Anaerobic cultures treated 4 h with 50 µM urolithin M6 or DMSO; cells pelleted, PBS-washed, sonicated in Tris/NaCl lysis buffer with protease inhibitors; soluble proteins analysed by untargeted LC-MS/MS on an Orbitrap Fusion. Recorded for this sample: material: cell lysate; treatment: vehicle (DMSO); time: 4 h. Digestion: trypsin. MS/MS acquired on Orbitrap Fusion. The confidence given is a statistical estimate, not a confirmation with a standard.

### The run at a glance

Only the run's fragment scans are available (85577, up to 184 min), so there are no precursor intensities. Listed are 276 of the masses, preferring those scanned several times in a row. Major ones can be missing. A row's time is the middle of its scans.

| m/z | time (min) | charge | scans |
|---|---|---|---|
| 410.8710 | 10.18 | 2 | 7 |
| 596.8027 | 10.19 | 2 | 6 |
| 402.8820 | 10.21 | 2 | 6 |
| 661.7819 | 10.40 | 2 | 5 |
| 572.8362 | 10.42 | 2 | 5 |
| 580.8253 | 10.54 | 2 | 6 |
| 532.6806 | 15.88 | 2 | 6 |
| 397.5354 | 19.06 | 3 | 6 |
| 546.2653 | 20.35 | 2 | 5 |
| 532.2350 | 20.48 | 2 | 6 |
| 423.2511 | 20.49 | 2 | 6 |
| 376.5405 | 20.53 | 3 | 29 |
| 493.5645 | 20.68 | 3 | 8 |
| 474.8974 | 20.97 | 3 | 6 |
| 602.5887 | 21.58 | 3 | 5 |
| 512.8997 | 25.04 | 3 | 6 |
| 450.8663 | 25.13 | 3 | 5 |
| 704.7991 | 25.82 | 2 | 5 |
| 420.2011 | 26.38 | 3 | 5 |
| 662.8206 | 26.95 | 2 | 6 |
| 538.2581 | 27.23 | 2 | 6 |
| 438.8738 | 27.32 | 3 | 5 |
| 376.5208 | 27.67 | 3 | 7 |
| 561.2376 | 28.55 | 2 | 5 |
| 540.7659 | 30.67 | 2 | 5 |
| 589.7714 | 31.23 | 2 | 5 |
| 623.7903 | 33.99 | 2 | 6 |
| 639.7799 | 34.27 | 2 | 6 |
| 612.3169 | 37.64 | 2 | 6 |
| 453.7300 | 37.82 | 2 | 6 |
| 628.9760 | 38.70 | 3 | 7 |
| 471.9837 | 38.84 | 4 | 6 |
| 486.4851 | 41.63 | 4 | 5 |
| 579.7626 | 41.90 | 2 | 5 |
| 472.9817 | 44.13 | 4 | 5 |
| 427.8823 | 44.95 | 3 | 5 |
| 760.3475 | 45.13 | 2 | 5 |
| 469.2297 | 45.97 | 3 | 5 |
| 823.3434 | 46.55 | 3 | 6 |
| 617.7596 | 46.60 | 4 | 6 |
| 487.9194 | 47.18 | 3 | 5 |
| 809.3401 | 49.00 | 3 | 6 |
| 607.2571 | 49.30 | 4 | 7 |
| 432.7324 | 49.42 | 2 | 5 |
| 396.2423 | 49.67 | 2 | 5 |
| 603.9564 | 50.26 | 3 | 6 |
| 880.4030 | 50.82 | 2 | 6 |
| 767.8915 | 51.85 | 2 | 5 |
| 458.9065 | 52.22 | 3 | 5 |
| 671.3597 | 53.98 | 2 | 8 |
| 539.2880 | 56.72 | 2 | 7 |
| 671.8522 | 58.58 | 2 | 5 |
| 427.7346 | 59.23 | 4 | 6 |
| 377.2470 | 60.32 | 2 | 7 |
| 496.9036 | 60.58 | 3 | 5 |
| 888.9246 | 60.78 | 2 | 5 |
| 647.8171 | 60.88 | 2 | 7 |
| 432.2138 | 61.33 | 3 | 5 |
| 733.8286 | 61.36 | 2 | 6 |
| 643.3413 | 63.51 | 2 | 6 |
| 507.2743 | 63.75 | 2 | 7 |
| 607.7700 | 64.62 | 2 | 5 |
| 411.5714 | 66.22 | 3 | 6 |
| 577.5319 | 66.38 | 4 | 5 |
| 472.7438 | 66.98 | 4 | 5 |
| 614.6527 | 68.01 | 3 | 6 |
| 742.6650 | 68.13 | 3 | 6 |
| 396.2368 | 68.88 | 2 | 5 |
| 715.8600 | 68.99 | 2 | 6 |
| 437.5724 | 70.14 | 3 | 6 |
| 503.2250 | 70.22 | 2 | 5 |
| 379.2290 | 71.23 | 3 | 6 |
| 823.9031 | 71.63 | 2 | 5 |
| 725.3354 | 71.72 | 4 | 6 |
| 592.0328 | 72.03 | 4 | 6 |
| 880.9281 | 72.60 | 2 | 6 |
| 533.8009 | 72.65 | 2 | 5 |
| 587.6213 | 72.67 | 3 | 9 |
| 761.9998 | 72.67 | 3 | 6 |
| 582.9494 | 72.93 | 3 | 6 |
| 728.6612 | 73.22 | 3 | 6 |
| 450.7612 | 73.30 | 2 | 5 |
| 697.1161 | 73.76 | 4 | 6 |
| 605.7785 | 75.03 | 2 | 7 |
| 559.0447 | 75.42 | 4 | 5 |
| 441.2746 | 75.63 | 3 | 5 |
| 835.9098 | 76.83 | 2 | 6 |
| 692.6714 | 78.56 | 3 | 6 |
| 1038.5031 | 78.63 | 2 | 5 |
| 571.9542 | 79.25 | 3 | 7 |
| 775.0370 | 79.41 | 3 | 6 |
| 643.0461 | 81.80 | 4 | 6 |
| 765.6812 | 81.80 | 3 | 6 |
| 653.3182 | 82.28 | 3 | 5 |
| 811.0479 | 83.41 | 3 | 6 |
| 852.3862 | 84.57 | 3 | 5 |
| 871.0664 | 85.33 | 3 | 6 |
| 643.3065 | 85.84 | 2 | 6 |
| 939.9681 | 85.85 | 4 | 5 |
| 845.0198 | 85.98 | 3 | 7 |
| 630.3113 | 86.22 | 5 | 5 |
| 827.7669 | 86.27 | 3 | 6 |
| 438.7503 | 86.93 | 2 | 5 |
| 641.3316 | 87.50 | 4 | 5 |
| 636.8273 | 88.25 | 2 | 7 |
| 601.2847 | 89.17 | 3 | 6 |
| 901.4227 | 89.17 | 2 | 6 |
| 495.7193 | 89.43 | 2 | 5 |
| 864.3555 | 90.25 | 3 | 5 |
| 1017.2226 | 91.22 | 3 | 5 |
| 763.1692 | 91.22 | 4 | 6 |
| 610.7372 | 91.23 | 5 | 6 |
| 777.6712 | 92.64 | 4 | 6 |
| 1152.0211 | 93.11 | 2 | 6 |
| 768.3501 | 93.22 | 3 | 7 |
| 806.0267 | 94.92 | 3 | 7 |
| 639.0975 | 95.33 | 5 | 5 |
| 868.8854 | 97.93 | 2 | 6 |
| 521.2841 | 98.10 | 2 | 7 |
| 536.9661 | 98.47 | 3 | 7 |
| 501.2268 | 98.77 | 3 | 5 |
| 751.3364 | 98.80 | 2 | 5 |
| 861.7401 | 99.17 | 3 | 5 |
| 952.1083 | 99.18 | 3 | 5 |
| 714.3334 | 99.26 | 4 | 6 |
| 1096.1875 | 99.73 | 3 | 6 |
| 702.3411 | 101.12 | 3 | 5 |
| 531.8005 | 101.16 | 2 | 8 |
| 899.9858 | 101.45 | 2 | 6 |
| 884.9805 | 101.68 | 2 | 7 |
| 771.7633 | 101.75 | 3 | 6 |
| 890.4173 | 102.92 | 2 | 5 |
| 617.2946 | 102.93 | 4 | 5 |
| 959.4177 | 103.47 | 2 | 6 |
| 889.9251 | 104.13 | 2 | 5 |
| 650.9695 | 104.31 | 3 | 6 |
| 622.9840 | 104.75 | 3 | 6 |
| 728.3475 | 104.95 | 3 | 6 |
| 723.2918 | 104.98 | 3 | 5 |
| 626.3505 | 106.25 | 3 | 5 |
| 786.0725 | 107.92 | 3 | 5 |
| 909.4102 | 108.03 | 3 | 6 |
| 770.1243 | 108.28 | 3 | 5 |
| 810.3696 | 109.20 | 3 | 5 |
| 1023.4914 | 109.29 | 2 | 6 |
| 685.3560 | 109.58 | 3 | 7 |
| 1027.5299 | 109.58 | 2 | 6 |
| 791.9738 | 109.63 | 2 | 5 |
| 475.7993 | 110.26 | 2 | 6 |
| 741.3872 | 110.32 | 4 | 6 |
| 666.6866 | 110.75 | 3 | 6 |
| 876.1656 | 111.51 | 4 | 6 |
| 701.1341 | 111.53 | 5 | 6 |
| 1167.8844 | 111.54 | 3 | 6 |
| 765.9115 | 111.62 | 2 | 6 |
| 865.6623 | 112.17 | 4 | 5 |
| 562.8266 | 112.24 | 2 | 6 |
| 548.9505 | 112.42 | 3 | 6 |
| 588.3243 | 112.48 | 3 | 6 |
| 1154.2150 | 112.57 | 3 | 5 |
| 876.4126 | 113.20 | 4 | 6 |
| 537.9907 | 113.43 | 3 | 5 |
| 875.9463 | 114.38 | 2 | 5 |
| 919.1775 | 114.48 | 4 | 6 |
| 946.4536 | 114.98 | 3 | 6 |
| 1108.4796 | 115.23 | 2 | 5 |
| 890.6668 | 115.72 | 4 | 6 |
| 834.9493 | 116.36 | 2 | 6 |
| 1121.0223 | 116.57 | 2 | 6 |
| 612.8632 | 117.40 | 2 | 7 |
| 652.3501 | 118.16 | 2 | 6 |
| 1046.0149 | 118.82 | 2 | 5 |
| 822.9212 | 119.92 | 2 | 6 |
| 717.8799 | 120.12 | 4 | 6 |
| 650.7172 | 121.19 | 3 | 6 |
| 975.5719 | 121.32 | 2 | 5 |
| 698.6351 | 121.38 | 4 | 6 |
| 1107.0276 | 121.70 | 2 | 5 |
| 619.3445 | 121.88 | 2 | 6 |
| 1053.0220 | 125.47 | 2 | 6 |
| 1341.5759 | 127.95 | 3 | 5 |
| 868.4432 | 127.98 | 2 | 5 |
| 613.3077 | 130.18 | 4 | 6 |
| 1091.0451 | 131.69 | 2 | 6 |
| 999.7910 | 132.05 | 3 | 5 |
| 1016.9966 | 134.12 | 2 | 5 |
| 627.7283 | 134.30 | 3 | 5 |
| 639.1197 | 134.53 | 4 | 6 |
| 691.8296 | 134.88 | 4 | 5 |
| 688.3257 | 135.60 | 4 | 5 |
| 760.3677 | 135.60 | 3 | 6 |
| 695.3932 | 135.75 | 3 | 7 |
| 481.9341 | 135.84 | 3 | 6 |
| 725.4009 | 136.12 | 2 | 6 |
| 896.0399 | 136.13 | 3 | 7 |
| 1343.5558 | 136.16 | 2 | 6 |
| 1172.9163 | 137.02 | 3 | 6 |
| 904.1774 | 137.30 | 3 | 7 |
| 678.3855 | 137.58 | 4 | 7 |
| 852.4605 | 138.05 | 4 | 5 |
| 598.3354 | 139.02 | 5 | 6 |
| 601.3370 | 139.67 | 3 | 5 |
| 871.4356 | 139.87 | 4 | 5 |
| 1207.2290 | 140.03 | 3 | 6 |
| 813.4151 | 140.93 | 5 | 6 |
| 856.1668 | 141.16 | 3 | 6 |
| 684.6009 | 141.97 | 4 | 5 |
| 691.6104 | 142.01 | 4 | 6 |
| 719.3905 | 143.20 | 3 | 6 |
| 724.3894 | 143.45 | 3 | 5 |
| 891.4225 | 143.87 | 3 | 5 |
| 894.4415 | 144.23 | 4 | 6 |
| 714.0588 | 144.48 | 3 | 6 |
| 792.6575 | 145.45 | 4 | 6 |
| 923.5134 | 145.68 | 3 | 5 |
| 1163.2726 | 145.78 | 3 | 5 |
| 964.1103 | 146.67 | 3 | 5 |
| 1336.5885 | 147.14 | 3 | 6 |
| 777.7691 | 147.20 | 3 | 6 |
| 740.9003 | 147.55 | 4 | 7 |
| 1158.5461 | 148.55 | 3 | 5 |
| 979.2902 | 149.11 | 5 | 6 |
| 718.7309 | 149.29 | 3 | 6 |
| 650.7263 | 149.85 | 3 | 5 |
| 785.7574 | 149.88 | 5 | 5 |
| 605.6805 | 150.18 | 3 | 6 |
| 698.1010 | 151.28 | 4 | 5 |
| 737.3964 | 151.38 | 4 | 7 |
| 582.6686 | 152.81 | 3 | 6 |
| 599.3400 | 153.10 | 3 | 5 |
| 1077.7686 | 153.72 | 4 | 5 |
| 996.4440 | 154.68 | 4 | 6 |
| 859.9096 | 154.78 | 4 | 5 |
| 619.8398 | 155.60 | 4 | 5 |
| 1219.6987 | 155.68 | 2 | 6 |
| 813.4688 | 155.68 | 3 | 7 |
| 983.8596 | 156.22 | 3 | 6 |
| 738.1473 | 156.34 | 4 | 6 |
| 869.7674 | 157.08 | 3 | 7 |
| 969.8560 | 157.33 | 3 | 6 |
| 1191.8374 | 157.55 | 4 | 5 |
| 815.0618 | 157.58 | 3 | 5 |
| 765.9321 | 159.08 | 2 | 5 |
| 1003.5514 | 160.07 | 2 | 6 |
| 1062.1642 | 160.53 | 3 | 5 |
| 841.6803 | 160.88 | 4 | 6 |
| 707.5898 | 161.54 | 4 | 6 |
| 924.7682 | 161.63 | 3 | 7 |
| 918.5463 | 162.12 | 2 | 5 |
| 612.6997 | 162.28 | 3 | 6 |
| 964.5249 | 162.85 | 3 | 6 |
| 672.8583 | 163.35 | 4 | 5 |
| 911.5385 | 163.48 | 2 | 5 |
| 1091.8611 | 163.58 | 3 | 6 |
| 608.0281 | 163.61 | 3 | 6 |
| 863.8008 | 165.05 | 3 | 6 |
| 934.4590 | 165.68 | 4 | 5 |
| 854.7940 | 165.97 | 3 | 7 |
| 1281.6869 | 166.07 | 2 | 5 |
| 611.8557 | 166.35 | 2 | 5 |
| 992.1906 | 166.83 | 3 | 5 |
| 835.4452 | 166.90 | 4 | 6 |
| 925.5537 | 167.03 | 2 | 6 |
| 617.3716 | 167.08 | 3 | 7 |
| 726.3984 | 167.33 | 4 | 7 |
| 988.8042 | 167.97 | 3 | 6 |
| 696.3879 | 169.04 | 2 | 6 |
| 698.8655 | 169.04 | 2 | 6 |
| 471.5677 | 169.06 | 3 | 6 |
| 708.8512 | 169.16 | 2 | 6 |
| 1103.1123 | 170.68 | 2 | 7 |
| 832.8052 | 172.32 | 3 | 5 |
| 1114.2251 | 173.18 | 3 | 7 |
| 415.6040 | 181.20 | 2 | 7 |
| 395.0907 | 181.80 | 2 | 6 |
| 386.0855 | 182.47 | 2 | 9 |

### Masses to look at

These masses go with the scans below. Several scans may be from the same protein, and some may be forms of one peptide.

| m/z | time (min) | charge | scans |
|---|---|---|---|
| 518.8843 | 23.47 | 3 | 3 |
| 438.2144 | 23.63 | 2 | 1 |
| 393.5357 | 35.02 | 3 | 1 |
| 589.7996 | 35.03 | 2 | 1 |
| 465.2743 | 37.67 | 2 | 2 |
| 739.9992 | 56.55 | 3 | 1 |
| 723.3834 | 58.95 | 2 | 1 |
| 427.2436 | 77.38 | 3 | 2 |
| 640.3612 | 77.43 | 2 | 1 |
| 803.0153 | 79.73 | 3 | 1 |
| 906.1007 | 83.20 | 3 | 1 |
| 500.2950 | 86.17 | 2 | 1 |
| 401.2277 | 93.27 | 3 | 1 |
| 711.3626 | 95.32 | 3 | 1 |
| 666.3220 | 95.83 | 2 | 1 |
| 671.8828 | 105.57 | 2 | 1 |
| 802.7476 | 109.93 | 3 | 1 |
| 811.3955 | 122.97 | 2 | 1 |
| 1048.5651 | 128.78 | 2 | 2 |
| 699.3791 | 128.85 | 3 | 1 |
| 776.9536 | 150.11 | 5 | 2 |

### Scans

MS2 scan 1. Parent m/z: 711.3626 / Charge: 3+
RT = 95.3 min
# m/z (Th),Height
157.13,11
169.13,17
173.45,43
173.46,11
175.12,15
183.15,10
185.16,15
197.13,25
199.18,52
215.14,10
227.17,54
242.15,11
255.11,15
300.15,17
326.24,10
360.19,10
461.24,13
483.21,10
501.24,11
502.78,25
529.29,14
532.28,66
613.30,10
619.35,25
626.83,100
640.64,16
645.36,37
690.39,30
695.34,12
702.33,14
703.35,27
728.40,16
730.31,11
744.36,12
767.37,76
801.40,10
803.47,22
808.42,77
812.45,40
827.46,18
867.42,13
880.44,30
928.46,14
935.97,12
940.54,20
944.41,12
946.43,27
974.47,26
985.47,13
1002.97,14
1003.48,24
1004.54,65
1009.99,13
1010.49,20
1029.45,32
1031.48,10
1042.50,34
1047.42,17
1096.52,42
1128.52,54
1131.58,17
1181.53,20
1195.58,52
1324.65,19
Proposed sequence: IADVGTDHGYVPVYLAQTGR
How sure: very strong
Alternatives: none
Source protein: tRNA (Adenine22-N1)-methyltransferase (ABID13_001075, A0ABV2FUB0, Enterocloster citroniae)
Fragment matches: 157.13 (a2), 175.12 (y1), 300.15 (b3), 360.19 (int(YVP)), 461.24 (y4), 502.78 (y9^2+), 532.28 (y5), 613.30 (b12^2+), 645.36 (y6), 744.36 (b14^2+), 808.42 (y7), 867.42 (y16^2+), 974.47 (y18^2+), 1004.54 (y9), 1009.99 (y19^2+), 1010.49 (y19^2+ iso1), 1029.45 (b10), 1128.52 (b11), 1324.65 (b13)

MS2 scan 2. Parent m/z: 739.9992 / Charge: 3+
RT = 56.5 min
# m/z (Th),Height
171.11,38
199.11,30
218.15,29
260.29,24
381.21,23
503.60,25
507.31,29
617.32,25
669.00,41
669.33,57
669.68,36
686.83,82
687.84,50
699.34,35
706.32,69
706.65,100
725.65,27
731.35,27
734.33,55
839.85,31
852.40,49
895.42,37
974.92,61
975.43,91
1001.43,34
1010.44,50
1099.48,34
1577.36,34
Proposed sequence: TPAGNVYHSGDSHYSTYYAK
How sure: strong
Alternatives: none
Source protein: Metallo-beta-lactamase domain-containing protein (CLOSTASPAR_00306, C0CTK8, [Clostridium] asparagiforme)
Fragment matches: 171.11 (a2), 199.11 (b2), 218.15 (y2), 381.21 (y3), 706.32 (y19^3+), 706.65 (y19^3+ iso1), 734.33 (prec-NH3^3+), 839.85 (y14^2+), 895.42 (y7), 974.92 (y17^2+), 1001.43 (y18-H2O^2+), 1010.44 (y18^2+), 1099.48 (b11)

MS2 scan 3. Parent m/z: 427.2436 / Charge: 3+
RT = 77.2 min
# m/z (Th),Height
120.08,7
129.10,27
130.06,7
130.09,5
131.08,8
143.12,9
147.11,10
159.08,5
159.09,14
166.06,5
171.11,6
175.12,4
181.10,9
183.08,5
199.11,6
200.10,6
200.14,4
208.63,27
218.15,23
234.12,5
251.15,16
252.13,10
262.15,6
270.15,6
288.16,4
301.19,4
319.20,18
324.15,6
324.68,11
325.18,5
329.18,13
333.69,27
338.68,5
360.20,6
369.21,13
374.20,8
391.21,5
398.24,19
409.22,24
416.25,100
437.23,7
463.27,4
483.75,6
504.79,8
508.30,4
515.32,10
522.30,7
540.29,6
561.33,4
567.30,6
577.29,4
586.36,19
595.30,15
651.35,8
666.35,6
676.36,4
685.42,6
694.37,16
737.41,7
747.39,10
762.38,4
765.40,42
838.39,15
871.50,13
Proposed sequence: GTIHWVAVPTAK
How sure: very strong
Alternatives: none
Source protein: tRNA synthetases class I (E and Q) anti-codon binding domain-containing protein (CLOSTASPAR_01749, C0CXM4, [Clostridium] asparagiforme)
Fragment matches: 129.10 (y1-H2O), 130.09 (y1-NH3), 131.08 (a2), 143.12 (int(VA-CO)), 147.11 (y1), 159.08 (b2), 159.09 (imm(W)), 171.11 (int(VA)), 181.10 (int(PT-H2O)), 199.11 (int(PT)), 200.14 (y2-H2O), 208.63 (y4^2+), 218.15 (y2), 251.15 (int(IH)), 252.13 (int(PTA-H2O)), 270.15 (int(PTA)), 301.19 (y3-H2O), 319.20 (y3), 324.15 (int(HW)), 338.68 (b6-H2O^2+), 374.20 (b7-H2O^2+), 391.21 (b4-H2O), 398.24 (y4-H2O), 409.22 (b4), 416.25 (y4), 437.23 (int(IHW)), 504.79 (y9^2+), 515.32 (y5), 561.33 (y10^2+), 567.30 (b11^2+), 577.29 (b5-H2O), 586.36 (y6), 595.30 (b5), 676.36 (b6-H2O), 685.42 (y7), 694.37 (b6), 737.41 (a7), 747.39 (b7-H2O), 765.40 (b7), 871.50 (y8)

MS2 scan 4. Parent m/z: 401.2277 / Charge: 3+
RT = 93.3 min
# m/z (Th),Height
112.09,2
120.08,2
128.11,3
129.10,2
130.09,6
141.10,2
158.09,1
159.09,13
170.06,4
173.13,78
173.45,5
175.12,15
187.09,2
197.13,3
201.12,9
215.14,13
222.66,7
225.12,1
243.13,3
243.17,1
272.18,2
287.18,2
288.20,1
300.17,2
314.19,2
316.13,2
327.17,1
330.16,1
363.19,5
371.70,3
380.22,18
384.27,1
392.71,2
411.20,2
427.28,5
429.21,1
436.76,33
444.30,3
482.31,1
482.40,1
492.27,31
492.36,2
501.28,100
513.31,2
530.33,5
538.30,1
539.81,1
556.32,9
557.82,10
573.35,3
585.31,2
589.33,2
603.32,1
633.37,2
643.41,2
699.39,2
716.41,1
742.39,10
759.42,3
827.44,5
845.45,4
Proposed sequence: SLELWELRR
How sure: very strong
Alternatives: none
Source protein: Nitrogenase component 1 (WMQ36_14445, A0ABV1D6Y9, Enterocloster hominis)
Fragment matches: 112.09 (imm(R-NH3)), 158.09 (y1-NH3), 159.09 (imm(W)), 173.13 (a2), 175.12 (y1), 201.12 (b2), 215.14 (int(LE-CO)), 222.66 (y3^2+), 225.12 (int(LE-H2O)), 243.13 (int(LE)), 272.18 (int(LW-CO)), 287.18 (y4^2+), 300.17 (int(LW)), 314.19 (y2-NH3), 316.13 (int(WE)), 330.16 (b3), 371.70 (y5-NH3^2+), 380.22 (y5^2+), 411.20 (int(ELW-H2O)), 427.28 (y3-NH3), 429.21 (int(ELW)), 436.76 (y6^2+), 444.30 (y3), 492.27 (y7-H2O^2+), 501.28 (y7^2+), 556.32 (y4-NH3), 557.82 (y8^2+), 573.35 (y4), 742.39 (y5-NH3), 759.42 (y5)

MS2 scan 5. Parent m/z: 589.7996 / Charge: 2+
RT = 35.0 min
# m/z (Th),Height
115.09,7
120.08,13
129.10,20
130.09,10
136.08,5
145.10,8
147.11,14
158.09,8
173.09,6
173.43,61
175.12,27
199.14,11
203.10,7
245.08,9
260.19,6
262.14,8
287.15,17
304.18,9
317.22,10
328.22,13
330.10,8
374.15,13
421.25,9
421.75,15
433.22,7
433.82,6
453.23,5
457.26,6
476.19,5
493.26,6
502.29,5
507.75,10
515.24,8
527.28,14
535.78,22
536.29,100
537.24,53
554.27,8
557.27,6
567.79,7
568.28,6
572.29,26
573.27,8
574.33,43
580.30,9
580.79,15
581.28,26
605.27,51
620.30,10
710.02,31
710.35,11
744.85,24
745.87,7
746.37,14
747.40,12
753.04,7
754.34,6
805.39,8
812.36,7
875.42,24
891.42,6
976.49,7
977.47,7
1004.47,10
Proposed sequence: FREGDTVQAR
How sure: very strong
Alternatives: none
Source protein: S1-like domain-containing RNA-binding protein (WMQ36_18500, A0ABV1DAZ9, Enterocloster hominis)
Fragment matches: 120.08 (imm(F)), 158.09 (y1-NH3), 175.12 (y1), 287.15 (b2-NH3), 304.18 (b2), 433.22 (b3), 507.75 (y9-NH3^2+), 574.33 (y5), 580.79 (prec-H2O^2+), 581.28 (prec-NH3^2+), 605.27 (b5), 746.37 (y7), 875.42 (y8), 976.49 (a9), 1004.47 (b9)

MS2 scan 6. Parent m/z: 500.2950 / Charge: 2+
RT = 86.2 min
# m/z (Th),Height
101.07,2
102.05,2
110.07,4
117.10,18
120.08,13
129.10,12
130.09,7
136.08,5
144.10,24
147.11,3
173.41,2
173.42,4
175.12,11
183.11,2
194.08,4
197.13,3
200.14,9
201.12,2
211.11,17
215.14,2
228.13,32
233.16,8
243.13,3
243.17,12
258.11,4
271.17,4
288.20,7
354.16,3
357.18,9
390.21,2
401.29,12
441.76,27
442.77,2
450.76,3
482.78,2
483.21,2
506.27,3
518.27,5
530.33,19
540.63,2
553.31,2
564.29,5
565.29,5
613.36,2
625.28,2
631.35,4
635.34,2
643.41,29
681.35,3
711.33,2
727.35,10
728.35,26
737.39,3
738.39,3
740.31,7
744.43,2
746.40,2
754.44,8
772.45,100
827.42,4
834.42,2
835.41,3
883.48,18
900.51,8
Proposed sequence: VQELEILR
How sure: very strong
Alternatives: none
Source protein: S1-like domain-containing RNA-binding protein (WMQ36_18500, A0ABV1DAZ9, Enterocloster hominis)
Fragment matches: 101.07 (imm(Q)), 102.05 (imm(E)), 175.12 (y1), 200.14 (a2), 211.11 (b2-NH3), 215.14 (int(EL-CO)), 228.13 (b2), 243.13 (int(EL)), 258.11 (int(QE)), 288.20 (y2), 357.18 (b3), 401.29 (y3), 441.76 (y7-H2O^2+), 450.76 (y7^2+), 530.33 (y4), 643.41 (y5), 754.44 (y6-H2O), 772.45 (y6), 883.48 (y7-NH3), 900.51 (y7)

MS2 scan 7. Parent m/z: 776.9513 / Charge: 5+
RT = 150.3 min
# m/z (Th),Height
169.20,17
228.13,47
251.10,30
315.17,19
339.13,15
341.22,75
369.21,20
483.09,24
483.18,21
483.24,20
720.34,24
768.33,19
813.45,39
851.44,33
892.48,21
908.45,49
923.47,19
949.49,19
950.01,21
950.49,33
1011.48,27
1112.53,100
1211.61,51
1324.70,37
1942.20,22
Proposed sequence: no confident match

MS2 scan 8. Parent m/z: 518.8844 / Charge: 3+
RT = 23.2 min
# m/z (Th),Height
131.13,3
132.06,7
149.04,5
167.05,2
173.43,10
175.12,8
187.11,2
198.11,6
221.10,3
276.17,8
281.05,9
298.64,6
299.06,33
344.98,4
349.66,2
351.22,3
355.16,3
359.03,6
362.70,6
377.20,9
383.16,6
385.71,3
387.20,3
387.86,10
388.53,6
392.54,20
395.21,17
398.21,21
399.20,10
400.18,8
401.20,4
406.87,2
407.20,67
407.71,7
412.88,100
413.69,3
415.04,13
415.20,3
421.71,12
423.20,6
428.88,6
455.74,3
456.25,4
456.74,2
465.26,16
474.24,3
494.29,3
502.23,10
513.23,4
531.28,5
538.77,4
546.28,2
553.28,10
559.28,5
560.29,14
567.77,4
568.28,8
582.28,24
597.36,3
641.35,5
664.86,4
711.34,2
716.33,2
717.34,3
Proposed sequence: no peptide assigned

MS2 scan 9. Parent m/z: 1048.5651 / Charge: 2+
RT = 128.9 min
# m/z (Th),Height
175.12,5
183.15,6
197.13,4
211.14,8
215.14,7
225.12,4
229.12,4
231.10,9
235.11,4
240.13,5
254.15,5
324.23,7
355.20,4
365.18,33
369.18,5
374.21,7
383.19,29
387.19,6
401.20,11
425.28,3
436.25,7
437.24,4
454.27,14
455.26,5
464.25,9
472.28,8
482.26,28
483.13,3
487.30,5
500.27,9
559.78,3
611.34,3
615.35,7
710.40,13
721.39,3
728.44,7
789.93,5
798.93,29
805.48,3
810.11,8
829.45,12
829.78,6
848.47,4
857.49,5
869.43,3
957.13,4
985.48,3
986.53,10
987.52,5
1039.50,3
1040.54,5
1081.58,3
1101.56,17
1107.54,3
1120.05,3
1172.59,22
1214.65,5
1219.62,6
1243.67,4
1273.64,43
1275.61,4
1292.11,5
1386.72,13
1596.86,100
Proposed sequence: EIGTVPLLTADEELQLAQR
How sure: very strong
Alternatives: none
Source protein: RNA polymerase sigma factor SigA (rpoD, C0CZ55, [Clostridium] asparagiforme)
Fragment matches: 175.12 (y1), 183.15 (int(PL-CO)), 197.13 (int(VP)), 211.14 (int(PL)), 215.14 (a2), 225.12 (b2-H2O), 324.23 (int(PLL)), 355.20 (int(GTVP)), 374.21 (y3), 383.19 (b4-H2O), 401.20 (b4), 425.28 (int(PLLT)), 472.28 (a5), 482.26 (b5-H2O), 487.30 (y4), 500.27 (b5), 611.34 (int(PLLTAD)), 615.35 (y5), 710.40 (b7), 728.44 (y6), 789.93 (y14-H2O^2+), 798.93 (y14^2+), 805.48 (b8-H2O), 848.47 (y15^2+), 857.49 (y7), 986.53 (y8), 1101.56 (y9), 1172.59 (y10), 1273.64 (y11), 1386.72 (y12), 1596.86 (y14)

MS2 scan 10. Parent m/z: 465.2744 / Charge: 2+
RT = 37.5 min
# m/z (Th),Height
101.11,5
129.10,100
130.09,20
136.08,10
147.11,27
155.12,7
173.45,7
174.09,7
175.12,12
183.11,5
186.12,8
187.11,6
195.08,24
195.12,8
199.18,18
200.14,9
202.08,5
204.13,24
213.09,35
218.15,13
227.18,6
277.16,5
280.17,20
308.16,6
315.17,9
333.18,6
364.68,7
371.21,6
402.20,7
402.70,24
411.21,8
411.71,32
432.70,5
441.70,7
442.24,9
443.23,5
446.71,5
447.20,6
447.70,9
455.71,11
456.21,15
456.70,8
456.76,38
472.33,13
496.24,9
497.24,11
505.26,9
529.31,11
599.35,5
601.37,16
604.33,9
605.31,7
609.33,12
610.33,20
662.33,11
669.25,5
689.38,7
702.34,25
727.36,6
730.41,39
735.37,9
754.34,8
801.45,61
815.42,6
Proposed sequence: KAEEALIR
How sure: very strong
Alternatives: none
Source protein: Nitrogenase component 1 (WMQ36_14445, A0ABV1D6Y9, Enterocloster hominis)
Fragment matches: 101.11 (a1), 175.12 (y1), 183.11 (b2-NH3), 200.14 (b2), 456.76 (prec-NH3^2+), 472.33 (y4), 601.37 (y5), 730.41 (y6), 801.45 (y7)

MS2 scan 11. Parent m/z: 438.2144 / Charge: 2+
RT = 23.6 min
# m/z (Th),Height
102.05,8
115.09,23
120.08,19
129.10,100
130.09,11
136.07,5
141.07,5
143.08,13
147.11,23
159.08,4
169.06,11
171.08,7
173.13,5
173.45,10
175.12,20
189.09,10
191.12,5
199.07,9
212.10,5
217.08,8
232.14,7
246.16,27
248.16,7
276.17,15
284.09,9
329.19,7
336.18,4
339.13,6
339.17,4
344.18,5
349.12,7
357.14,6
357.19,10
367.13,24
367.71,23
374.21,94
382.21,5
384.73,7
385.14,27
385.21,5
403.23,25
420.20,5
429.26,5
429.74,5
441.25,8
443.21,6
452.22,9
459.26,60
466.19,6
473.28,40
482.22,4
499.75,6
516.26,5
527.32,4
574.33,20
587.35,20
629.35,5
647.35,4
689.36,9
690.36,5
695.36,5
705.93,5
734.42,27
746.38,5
Compared with scan 5, this peptide measures about 303.17 Da lighter. Shared peaks include scan 5's y1, y5 and y7.
Proposed sequence: EGDTVQAR
How sure: very strong
Alternatives: none
Source protein: S1-like domain-containing RNA-binding protein (WMQ36_18500, A0ABV1DAZ9, Enterocloster hominis)
Fragment matches: 102.05 (a1), 159.08 (a2), 169.06 (b2-H2O), 175.12 (y1), 246.16 (y2), 284.09 (b3-H2O), 336.18 (y6-H2O^2+), 357.19 (y3-NH3), 374.21 (y3), 385.14 (b4-H2O), 473.28 (y4), 574.33 (y5), 689.36 (y6), 746.38 (y7)

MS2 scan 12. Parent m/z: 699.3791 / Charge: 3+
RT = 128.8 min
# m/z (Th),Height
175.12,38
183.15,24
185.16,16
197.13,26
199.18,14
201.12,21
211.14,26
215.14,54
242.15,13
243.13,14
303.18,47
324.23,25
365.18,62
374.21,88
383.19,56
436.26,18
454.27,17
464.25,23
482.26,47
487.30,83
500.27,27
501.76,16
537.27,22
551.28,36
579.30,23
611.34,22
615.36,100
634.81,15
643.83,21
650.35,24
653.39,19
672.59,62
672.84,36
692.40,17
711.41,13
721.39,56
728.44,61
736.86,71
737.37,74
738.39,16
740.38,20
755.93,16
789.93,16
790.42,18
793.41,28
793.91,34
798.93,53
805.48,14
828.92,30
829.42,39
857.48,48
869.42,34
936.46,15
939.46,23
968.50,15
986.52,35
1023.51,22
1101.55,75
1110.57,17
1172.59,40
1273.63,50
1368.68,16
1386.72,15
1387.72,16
Same neutral mass as scan 9, in a different charge state and at about the same time. Shared peaks include scan 9's y6, y7, y8, y9, y10, y11, y12 and y14^2+.
Proposed sequence: EIGTVPLLTADEELQLAQR
How sure: very strong
Alternatives: none
Source protein: RNA polymerase sigma factor SigA (rpoD, C0CZ55, [Clostridium] asparagiforme)
Fragment matches: 175.12 (y1), 183.15 (int(PL-CO)), 197.13 (int(VP)), 201.12 (int(TV)), 211.14 (int(PL)), 215.14 (a2), 242.15 (int(LQ)), 243.13 (b2), 303.18 (y2), 324.23 (int(PLL)), 374.21 (y3), 383.19 (b4-H2O), 482.26 (b5-H2O), 487.30 (y4), 500.27 (b5), 551.28 (y9^2+), 611.34 (int(PLLTAD)), 615.36 (y5), 692.40 (b7-H2O), 711.41 (y6-NH3), 728.44 (y6), 789.93 (y14-H2O^2+), 790.42 (y14-NH3^2+), 798.93 (y14^2+), 805.48 (b8-H2O), 857.48 (y7), 986.52 (y8), 1101.55 (y9), 1172.59 (y10), 1273.63 (y11), 1368.68 (b13), 1386.72 (y12), 1387.72 (y12 iso1)

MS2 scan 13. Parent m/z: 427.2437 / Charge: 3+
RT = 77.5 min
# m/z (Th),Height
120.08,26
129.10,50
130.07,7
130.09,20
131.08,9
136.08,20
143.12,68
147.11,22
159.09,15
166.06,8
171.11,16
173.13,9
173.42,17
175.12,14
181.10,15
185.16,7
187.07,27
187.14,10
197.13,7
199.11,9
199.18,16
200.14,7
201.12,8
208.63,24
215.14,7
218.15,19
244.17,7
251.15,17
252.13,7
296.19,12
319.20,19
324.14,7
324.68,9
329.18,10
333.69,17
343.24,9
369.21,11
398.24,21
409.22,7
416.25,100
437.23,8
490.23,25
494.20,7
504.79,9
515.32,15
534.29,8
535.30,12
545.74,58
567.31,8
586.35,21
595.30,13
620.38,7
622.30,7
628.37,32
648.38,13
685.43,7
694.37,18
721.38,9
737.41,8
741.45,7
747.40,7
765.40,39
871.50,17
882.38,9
Same precursor as scan 3 and at about the same time. Recurring here: that scan's y3, y4, y4^2+, y5, y6, y7, y8 and y9^2+.
Proposed sequence: GTIHWVAVPTAK
How sure: very strong
Alternatives: none
Source protein: tRNA synthetases class I (E and Q) anti-codon binding domain-containing protein (CLOSTASPAR_01749, C0CXM4, [Clostridium] asparagiforme)
Fragment matches: 129.10 (y1-H2O), 130.09 (y1-NH3), 131.08 (a2), 147.11 (y1), 159.09 (imm(W)), 200.14 (y2-H2O), 201.12 (y2-NH3), 208.63 (y4^2+), 218.15 (y2), 244.17 (a3), 319.20 (y3), 369.21 (int(AVPT)), 398.24 (y4-H2O), 409.22 (b4), 416.25 (y4), 437.23 (int(IHW)), 504.79 (y9^2+), 515.32 (y5), 567.31 (b11^2+), 586.35 (y6), 595.30 (b5), 685.43 (y7), 694.37 (b6), 737.41 (a7), 747.40 (b7-H2O), 765.40 (b7), 871.50 (y8)

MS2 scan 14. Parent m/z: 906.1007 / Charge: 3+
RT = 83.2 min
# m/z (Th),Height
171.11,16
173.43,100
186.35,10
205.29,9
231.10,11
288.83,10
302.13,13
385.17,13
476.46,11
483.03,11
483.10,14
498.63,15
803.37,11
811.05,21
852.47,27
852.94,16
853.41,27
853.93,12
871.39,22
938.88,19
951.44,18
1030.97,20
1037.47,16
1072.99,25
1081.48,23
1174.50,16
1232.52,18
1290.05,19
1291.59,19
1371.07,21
Proposed sequence: not identified

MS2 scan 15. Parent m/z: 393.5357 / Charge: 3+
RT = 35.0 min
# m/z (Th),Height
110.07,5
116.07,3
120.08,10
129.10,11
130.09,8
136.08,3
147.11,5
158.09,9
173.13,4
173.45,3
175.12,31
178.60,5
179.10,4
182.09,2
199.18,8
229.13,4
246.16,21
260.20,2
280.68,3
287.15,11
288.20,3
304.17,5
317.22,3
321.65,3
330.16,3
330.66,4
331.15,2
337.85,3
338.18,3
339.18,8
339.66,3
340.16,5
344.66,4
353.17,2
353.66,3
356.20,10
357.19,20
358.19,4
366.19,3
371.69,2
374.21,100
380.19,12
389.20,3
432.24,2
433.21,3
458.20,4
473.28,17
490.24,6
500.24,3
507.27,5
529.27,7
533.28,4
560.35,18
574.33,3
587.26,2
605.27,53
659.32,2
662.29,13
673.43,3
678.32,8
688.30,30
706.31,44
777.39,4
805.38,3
Same neutral mass as scan 5, in a different charge state and at about the same time. The peaks in common include scan 5's b2, b3, b5, y1 and y5.
Proposed sequence: FREGDTVQAR
How sure: very strong
Alternatives: none
Source protein: S1-like domain-containing RNA-binding protein (WMQ36_18500, A0ABV1DAZ9, Enterocloster hominis)
Fragment matches: 120.08 (imm(F)), 158.09 (y1-NH3), 175.12 (y1), 179.10 (y3-NH3^2+), 229.13 (y2-NH3), 246.16 (y2), 287.15 (b2-NH3), 304.17 (b2), 344.66 (b6-H2O^2+), 353.66 (b6^2+), 356.20 (y3-H2O), 357.19 (y3-NH3), 374.21 (y3), 433.21 (b3), 458.20 (int(REGD)), 473.28 (y4), 490.24 (b4), 574.33 (y5), 587.26 (b5-H2O), 605.27 (b5), 678.32 (a6), 688.30 (b6-H2O), 706.31 (b6), 777.39 (a7), 805.38 (b7)

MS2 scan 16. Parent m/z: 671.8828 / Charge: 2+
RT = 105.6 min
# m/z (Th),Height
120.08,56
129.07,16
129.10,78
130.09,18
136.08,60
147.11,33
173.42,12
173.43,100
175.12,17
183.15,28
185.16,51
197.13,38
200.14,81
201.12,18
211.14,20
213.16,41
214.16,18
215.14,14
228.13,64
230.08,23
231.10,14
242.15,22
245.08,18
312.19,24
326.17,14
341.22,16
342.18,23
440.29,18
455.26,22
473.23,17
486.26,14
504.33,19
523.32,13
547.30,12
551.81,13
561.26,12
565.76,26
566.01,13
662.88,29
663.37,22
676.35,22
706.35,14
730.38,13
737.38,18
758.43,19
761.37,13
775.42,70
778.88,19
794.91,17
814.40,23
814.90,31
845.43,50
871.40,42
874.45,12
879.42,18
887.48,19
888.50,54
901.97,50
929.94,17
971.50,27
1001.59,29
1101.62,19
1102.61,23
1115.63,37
Proposed sequence: NLNLLVETGEIK
How sure: very strong
Alternatives: none
Source protein: Fur family peroxide stress response transcriptional regulator (ABID13_001868, A0A3E2VDT1, Enterocloster citroniae)
Fragment matches: 129.10 (y1-H2O), 130.09 (y1-NH3), 147.11 (y1), 200.14 (a2), 228.13 (b2), 341.22 (int(LNL)), 342.18 (b3), 440.29 (int(NLLV)), 455.26 (b4), 547.30 (y5), 662.88 (prec-H2O^2+), 663.37 (prec-NH3^2+), 676.35 (y6), 775.42 (y7), 888.50 (y8), 1001.59 (y9), 1115.63 (y10)

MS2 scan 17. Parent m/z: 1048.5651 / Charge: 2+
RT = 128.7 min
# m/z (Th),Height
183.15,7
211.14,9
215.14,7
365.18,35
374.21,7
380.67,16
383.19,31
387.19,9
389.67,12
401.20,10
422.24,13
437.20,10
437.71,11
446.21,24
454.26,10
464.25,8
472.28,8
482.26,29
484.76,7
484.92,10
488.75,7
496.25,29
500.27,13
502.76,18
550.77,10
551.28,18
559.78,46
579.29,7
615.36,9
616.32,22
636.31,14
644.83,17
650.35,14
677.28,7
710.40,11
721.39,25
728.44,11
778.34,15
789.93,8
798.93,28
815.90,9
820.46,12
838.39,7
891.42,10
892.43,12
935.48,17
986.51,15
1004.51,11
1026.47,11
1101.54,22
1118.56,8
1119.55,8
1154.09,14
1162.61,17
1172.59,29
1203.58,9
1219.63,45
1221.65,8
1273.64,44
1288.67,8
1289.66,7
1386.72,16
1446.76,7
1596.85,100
Same precursor as scan 9 and at about the same time. The peaks in common include that scan's y6, y8, y9, y10, y11, y12, y14 and y14^2+.
Proposed sequence: EIGTVPLLTADEELQLAQR
How sure: very strong
Alternatives: none
Source protein: RNA polymerase sigma factor SigA (rpoD, C0CZ55, [Clostridium] asparagiforme)
Fragment matches: 215.14 (a2), 374.21 (y3), 383.19 (b4-H2O), 401.20 (b4), 472.28 (a5), 482.26 (b5-H2O), 500.27 (b5), 551.28 (y9^2+), 615.36 (y5), 710.40 (b7), 728.44 (y6), 789.93 (y14-H2O^2+), 798.93 (y14^2+), 986.51 (y8), 1101.54 (y9), 1172.59 (y10), 1221.65 (b12-H2O), 1273.64 (y11), 1386.72 (y12), 1596.85 (y14)

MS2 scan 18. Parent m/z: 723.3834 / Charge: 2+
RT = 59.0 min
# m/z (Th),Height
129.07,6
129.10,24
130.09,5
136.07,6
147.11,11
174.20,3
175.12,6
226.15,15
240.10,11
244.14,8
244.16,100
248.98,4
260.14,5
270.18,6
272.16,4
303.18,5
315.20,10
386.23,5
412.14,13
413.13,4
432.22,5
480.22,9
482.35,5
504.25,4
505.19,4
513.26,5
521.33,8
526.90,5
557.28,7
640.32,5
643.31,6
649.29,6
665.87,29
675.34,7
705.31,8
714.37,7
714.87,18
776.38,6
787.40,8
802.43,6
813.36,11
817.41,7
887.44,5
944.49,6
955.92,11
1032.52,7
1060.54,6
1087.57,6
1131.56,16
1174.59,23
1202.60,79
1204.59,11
Proposed sequence: DSSDRLIATTAAPK
How sure: very strong
Alternatives: none
Source protein: S1-like domain-containing RNA-binding protein (WMQ36_18500, A0ABV1DAZ9, Enterocloster hominis)
Fragment matches: 129.10 (y1-H2O), 130.09 (y1-NH3), 147.11 (y1), 226.15 (y2-H2O), 244.16 (y2), 315.20 (y3), 521.33 (y10^2+), 557.28 (b11-H2O^2+), 665.87 (y13^2+), 714.87 (prec-NH3^2+), 787.40 (b7), 1131.56 (b11), 1202.60 (b12)

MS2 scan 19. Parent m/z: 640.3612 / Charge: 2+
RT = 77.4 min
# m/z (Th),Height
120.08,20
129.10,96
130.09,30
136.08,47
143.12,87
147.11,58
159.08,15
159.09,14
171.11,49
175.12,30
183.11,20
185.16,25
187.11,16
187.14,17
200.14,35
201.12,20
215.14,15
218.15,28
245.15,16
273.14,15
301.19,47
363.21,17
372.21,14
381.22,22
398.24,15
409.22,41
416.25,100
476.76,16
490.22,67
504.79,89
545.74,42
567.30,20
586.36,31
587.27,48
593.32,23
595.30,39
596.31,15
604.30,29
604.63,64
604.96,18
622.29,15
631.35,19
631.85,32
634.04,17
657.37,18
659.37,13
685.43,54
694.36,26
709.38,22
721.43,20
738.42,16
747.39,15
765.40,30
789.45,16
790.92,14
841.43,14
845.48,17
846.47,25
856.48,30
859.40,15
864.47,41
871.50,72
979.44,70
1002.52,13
The same neutral mass as scan 3, at another charge and at about the same time. Recurring here: that scan's b11^2+, y1, y2, y4, y6, y7, y8 and y9^2+.
Proposed sequence: GTIHWVAVPTAK
How sure: very strong
Alternatives: none
Source protein: tRNA synthetases class I (E and Q) anti-codon binding domain-containing protein (CLOSTASPAR_01749, C0CXM4, [Clostridium] asparagiforme)
Fragment matches: 129.10 (y1-H2O), 130.09 (y1-NH3), 143.12 (int(VA-CO)), 147.11 (y1), 159.08 (b2), 159.09 (imm(W)), 171.11 (int(VA)), 187.14 (int(TI-CO)), 200.14 (y2-H2O), 201.12 (y2-NH3), 215.14 (int(TI)), 218.15 (y2), 301.19 (y3-H2O), 381.22 (a4), 398.24 (y4-H2O), 409.22 (b4), 416.25 (y4), 504.79 (y9^2+), 567.30 (b11^2+), 586.36 (y6), 595.30 (b5), 631.35 (prec-H2O^2+), 631.85 (prec-NH3^2+), 685.43 (y7), 694.36 (b6), 765.40 (b7), 864.47 (b8), 871.50 (y8)

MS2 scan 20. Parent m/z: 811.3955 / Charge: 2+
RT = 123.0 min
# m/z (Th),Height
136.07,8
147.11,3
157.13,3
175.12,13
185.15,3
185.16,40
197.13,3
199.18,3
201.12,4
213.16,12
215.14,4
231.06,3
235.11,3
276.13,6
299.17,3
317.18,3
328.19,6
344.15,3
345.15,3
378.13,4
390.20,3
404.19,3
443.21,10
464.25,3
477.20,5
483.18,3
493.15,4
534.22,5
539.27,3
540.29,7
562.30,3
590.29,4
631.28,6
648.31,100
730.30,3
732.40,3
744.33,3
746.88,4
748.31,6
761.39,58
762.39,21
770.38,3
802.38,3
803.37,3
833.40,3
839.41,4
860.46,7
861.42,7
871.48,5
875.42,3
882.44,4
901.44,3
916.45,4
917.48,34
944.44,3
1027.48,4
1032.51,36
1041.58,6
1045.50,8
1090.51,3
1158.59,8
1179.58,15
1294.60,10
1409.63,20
Proposed sequence: VIDDFDGVLPFNDR
How sure: very strong
Alternatives: none
Source protein: S1-like domain-containing RNA-binding protein (WMQ36_18500, A0ABV1DAZ9, Enterocloster hominis)
Fragment matches: 175.12 (y1), 185.16 (a2), 213.16 (b2), 328.19 (b3), 344.15 (int(IDD)), 378.13 (int(DDF)), 404.19 (y3), 443.21 (b4), 493.15 (int(DDFD)), 590.29 (b5), 631.28 (y5-NH3), 648.31 (y5), 761.39 (y6), 802.38 (prec-H2O^2+), 860.46 (y7), 917.48 (y8), 1032.51 (y9), 1179.58 (y10), 1294.60 (y11), 1409.63 (y12)
Further peaks fit a co-eluting peptide: LTEDSKEIEIFQGL, 2+, precursor 811.42. Ions: 215.14 (b2), 317.18 (y3), 464.25 (y4), 803.37 (b7), 1045.50 (b9), 1158.59 (b10)

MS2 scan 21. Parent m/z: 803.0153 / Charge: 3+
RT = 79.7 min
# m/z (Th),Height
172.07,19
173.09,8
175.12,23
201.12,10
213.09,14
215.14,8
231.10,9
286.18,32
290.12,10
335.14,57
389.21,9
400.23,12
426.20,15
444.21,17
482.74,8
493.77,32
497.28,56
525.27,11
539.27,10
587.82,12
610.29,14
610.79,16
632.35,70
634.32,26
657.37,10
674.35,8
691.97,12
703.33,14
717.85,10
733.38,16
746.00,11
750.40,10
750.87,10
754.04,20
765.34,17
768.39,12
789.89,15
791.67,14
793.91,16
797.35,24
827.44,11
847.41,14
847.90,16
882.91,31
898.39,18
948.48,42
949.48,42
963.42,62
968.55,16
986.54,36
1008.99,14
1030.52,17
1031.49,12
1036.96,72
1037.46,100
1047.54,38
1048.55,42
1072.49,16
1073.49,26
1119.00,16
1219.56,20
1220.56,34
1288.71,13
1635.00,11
Proposed sequence: NGYFC[+58.0055]ADC[+58.0055]KDSTPEKPVFNR
How sure: strong
Alternatives: none
Source protein: tRNA synthetases class I (E and Q) anti-codon binding domain-containing protein (CLOSTASPAR_01749, C0CXM4, [Clostridium] asparagiforme)
Fragment matches: 172.07 (b2), 175.12 (y1), 335.14 (b3), 493.77 (y8^2+), 587.82 (y10^2+), 632.35 (y5), 746.00 (y18^3+), 789.89 (y13^2+), 797.35 (prec-NH3^3+), 882.91 (y15^2+), 963.42 (y16^2+), 986.54 (y8), 1036.96 (y17^2+), 1037.46 (y17^2+ iso1)
Further peaks fit a co-eluting peptide: LSADGIVSQVGSTNQK, 2+, precursor 802.42. Ions: 201.12 (b2), 389.21 (y3), 444.21 (b5), 634.32 (y6), 948.48 (y9), 1047.54 (y10)

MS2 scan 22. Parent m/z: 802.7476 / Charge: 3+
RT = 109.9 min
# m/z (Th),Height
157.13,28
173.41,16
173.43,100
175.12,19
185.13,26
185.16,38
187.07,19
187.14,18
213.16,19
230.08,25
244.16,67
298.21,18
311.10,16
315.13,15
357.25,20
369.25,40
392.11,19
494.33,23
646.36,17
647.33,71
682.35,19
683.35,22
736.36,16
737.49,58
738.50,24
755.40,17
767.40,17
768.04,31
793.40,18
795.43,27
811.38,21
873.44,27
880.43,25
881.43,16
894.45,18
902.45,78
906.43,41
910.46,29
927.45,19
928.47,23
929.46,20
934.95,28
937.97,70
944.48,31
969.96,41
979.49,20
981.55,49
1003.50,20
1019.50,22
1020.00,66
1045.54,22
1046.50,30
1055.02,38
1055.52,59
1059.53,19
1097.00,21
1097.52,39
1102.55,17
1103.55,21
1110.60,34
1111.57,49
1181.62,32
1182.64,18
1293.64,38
Proposed sequence: TKDFGVYVGEQAEDEPAVLLPK at M+1
How sure: strong
Alternatives: AIIAVAVRQDFYDANQDVIER - very weak
Source protein: a variant or close relative of S1-like domain-containing RNA-binding protein (WMQ36_18500, A0ABV1DAZ9, Enterocloster hominis)
Fragment matches for the first candidate: 244.16 (y2), 357.25 (y3), 369.25 (y7^2+), 646.36 (y12-H2O^2+), 737.49 (y7), 793.40 (b7-H2O), 811.38 (b7), 910.46 (b8), 981.55 (y9), 1110.60 (y10), 1181.62 (y11)

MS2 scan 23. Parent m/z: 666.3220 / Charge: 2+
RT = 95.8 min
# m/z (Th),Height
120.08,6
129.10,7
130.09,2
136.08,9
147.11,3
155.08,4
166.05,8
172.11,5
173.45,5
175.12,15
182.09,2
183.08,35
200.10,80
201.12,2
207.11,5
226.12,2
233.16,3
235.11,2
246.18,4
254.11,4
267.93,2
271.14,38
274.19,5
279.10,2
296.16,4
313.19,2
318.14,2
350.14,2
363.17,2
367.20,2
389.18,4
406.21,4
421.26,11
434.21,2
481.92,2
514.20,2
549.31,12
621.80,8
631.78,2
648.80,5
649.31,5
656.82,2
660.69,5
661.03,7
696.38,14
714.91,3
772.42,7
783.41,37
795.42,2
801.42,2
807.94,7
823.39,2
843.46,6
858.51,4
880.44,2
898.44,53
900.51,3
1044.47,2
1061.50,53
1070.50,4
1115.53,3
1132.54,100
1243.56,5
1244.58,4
Proposed sequence: AQAYDSFQFVR
How sure: very strong
Alternatives: none
Source protein: tRNA synthetases class I (E and Q) anti-codon binding domain-containing protein (CLOSTASPAR_01749, C0CXM4, [Clostridium] asparagiforme)
Fragment matches: 120.08 (imm(F)), 136.08 (imm(Y)), 172.11 (a2), 175.12 (y1), 182.09 (b2-H2O), 183.08 (b2-NH3), 200.10 (b2), 207.11 (int(AY-CO)), 235.11 (int(AY)), 254.11 (b3-NH3), 271.14 (b3), 274.19 (y2), 279.10 (int(YD)), 350.14 (int(AYD)), 363.17 (int(QAY)), 406.21 (a4), 421.26 (y3), 434.21 (b4), 549.31 (y4), 621.80 (y10-H2O^2+), 696.38 (y5), 783.41 (y6), 880.44 (y7-H2O), 898.44 (y7), 1044.47 (y8-NH3), 1061.50 (y8), 1132.54 (y9), 1243.56 (y10-NH3)

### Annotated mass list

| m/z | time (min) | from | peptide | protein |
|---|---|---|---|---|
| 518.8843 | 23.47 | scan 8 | unknown | - |
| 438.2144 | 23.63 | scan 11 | EGDTVQAR | S1-like domain-containing RNA-binding protein (A0ABV1DAZ9) |
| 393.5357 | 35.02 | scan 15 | FREGDTVQAR | S1-like domain-containing RNA-binding protein (A0ABV1DAZ9) |
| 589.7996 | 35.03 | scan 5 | FREGDTVQAR | S1-like domain-containing RNA-binding protein (A0ABV1DAZ9) |
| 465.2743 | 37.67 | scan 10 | KAEEALIR | Nitrogenase component 1 (A0ABV1D6Y9) |
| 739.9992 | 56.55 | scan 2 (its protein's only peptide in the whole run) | TPAGNVYHSGDSHYSTYYAK | Metallo-beta-lactamase domain-containing protein (C0CTK8) (rests on one peptide) |
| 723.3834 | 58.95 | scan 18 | DSSDRLIATTAAPK | S1-like domain-containing RNA-binding protein (A0ABV1DAZ9) |
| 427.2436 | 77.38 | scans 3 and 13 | GTIHWVAVPTAK | tRNA synthetases class I (E and Q) anti-codon binding domain-containing protein (C0CXM4) |
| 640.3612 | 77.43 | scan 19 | GTIHWVAVPTAK | tRNA synthetases class I (E and Q) anti-codon binding domain-containing protein (C0CXM4) |
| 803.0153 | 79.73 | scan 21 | NGYFC[+58.0055]ADC[+58.0055]KDSTPEKPVFNR | tRNA synthetases class I (E and Q) anti-codon binding domain-containing protein (C0CXM4) |
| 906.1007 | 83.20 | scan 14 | unknown | - |
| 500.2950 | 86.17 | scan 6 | VQELEILR | S1-like domain-containing RNA-binding protein (A0ABV1DAZ9) |
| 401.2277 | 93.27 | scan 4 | SLELWELRR | Nitrogenase component 1 (A0ABV1D6Y9) |
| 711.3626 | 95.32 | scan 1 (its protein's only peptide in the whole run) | IADVGTDHGYVPVYLAQTGR | tRNA (Adenine22-N1)-methyltransferase (A0ABV2FUB0) (rests on one peptide) |
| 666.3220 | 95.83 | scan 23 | AQAYDSFQFVR | tRNA synthetases class I (E and Q) anti-codon binding domain-containing protein (C0CXM4) |
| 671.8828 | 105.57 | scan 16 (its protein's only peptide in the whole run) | NLNLLVETGEIK | Fur family peroxide stress response transcriptional regulator (A0A3E2VDT1) (rests on one peptide) |
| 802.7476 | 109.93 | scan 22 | TKDFGVYVGEQAEDEPAVLLPK at M+1 | a variant or close relative of S1-like domain-containing RNA-binding protein (A0ABV1DAZ9) |
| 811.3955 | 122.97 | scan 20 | VIDDFDGVLPFNDR | S1-like domain-containing RNA-binding protein (A0ABV1DAZ9) |
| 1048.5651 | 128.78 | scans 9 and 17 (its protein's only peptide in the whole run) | EIGTVPLLTADEELQLAQR | rpoD (rests on one peptide) |
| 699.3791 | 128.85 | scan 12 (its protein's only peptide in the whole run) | EIGTVPLLTADEELQLAQR | rpoD (rests on one peptide) |
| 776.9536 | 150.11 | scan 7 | unknown | - |

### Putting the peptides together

- Scans 3, 13, 19, 21 and 23: 3 peptides of tRNA synthetases class I (E and Q) anti-codon binding domain-containing protein (CLOSTASPAR_01749, C0CXM4, [Clostridium] asparagiforme). These scans cover residues 2-13 and 59-89 of its 101 residues.
- Scans 4 and 10: 2 peptides of Nitrogenase component 1 (WMQ36_14445, A0ABV1D6Y9, Enterocloster hominis). These scans cover residues 299-315 of its 461 residues.
- Scans 5, 6, 11, 15, 18, 20 and 22: 6 peptides of S1-like domain-containing RNA-binding protein (WMQ36_18500, A0ABV1DAZ9, Enterocloster hominis) or of its close relatives.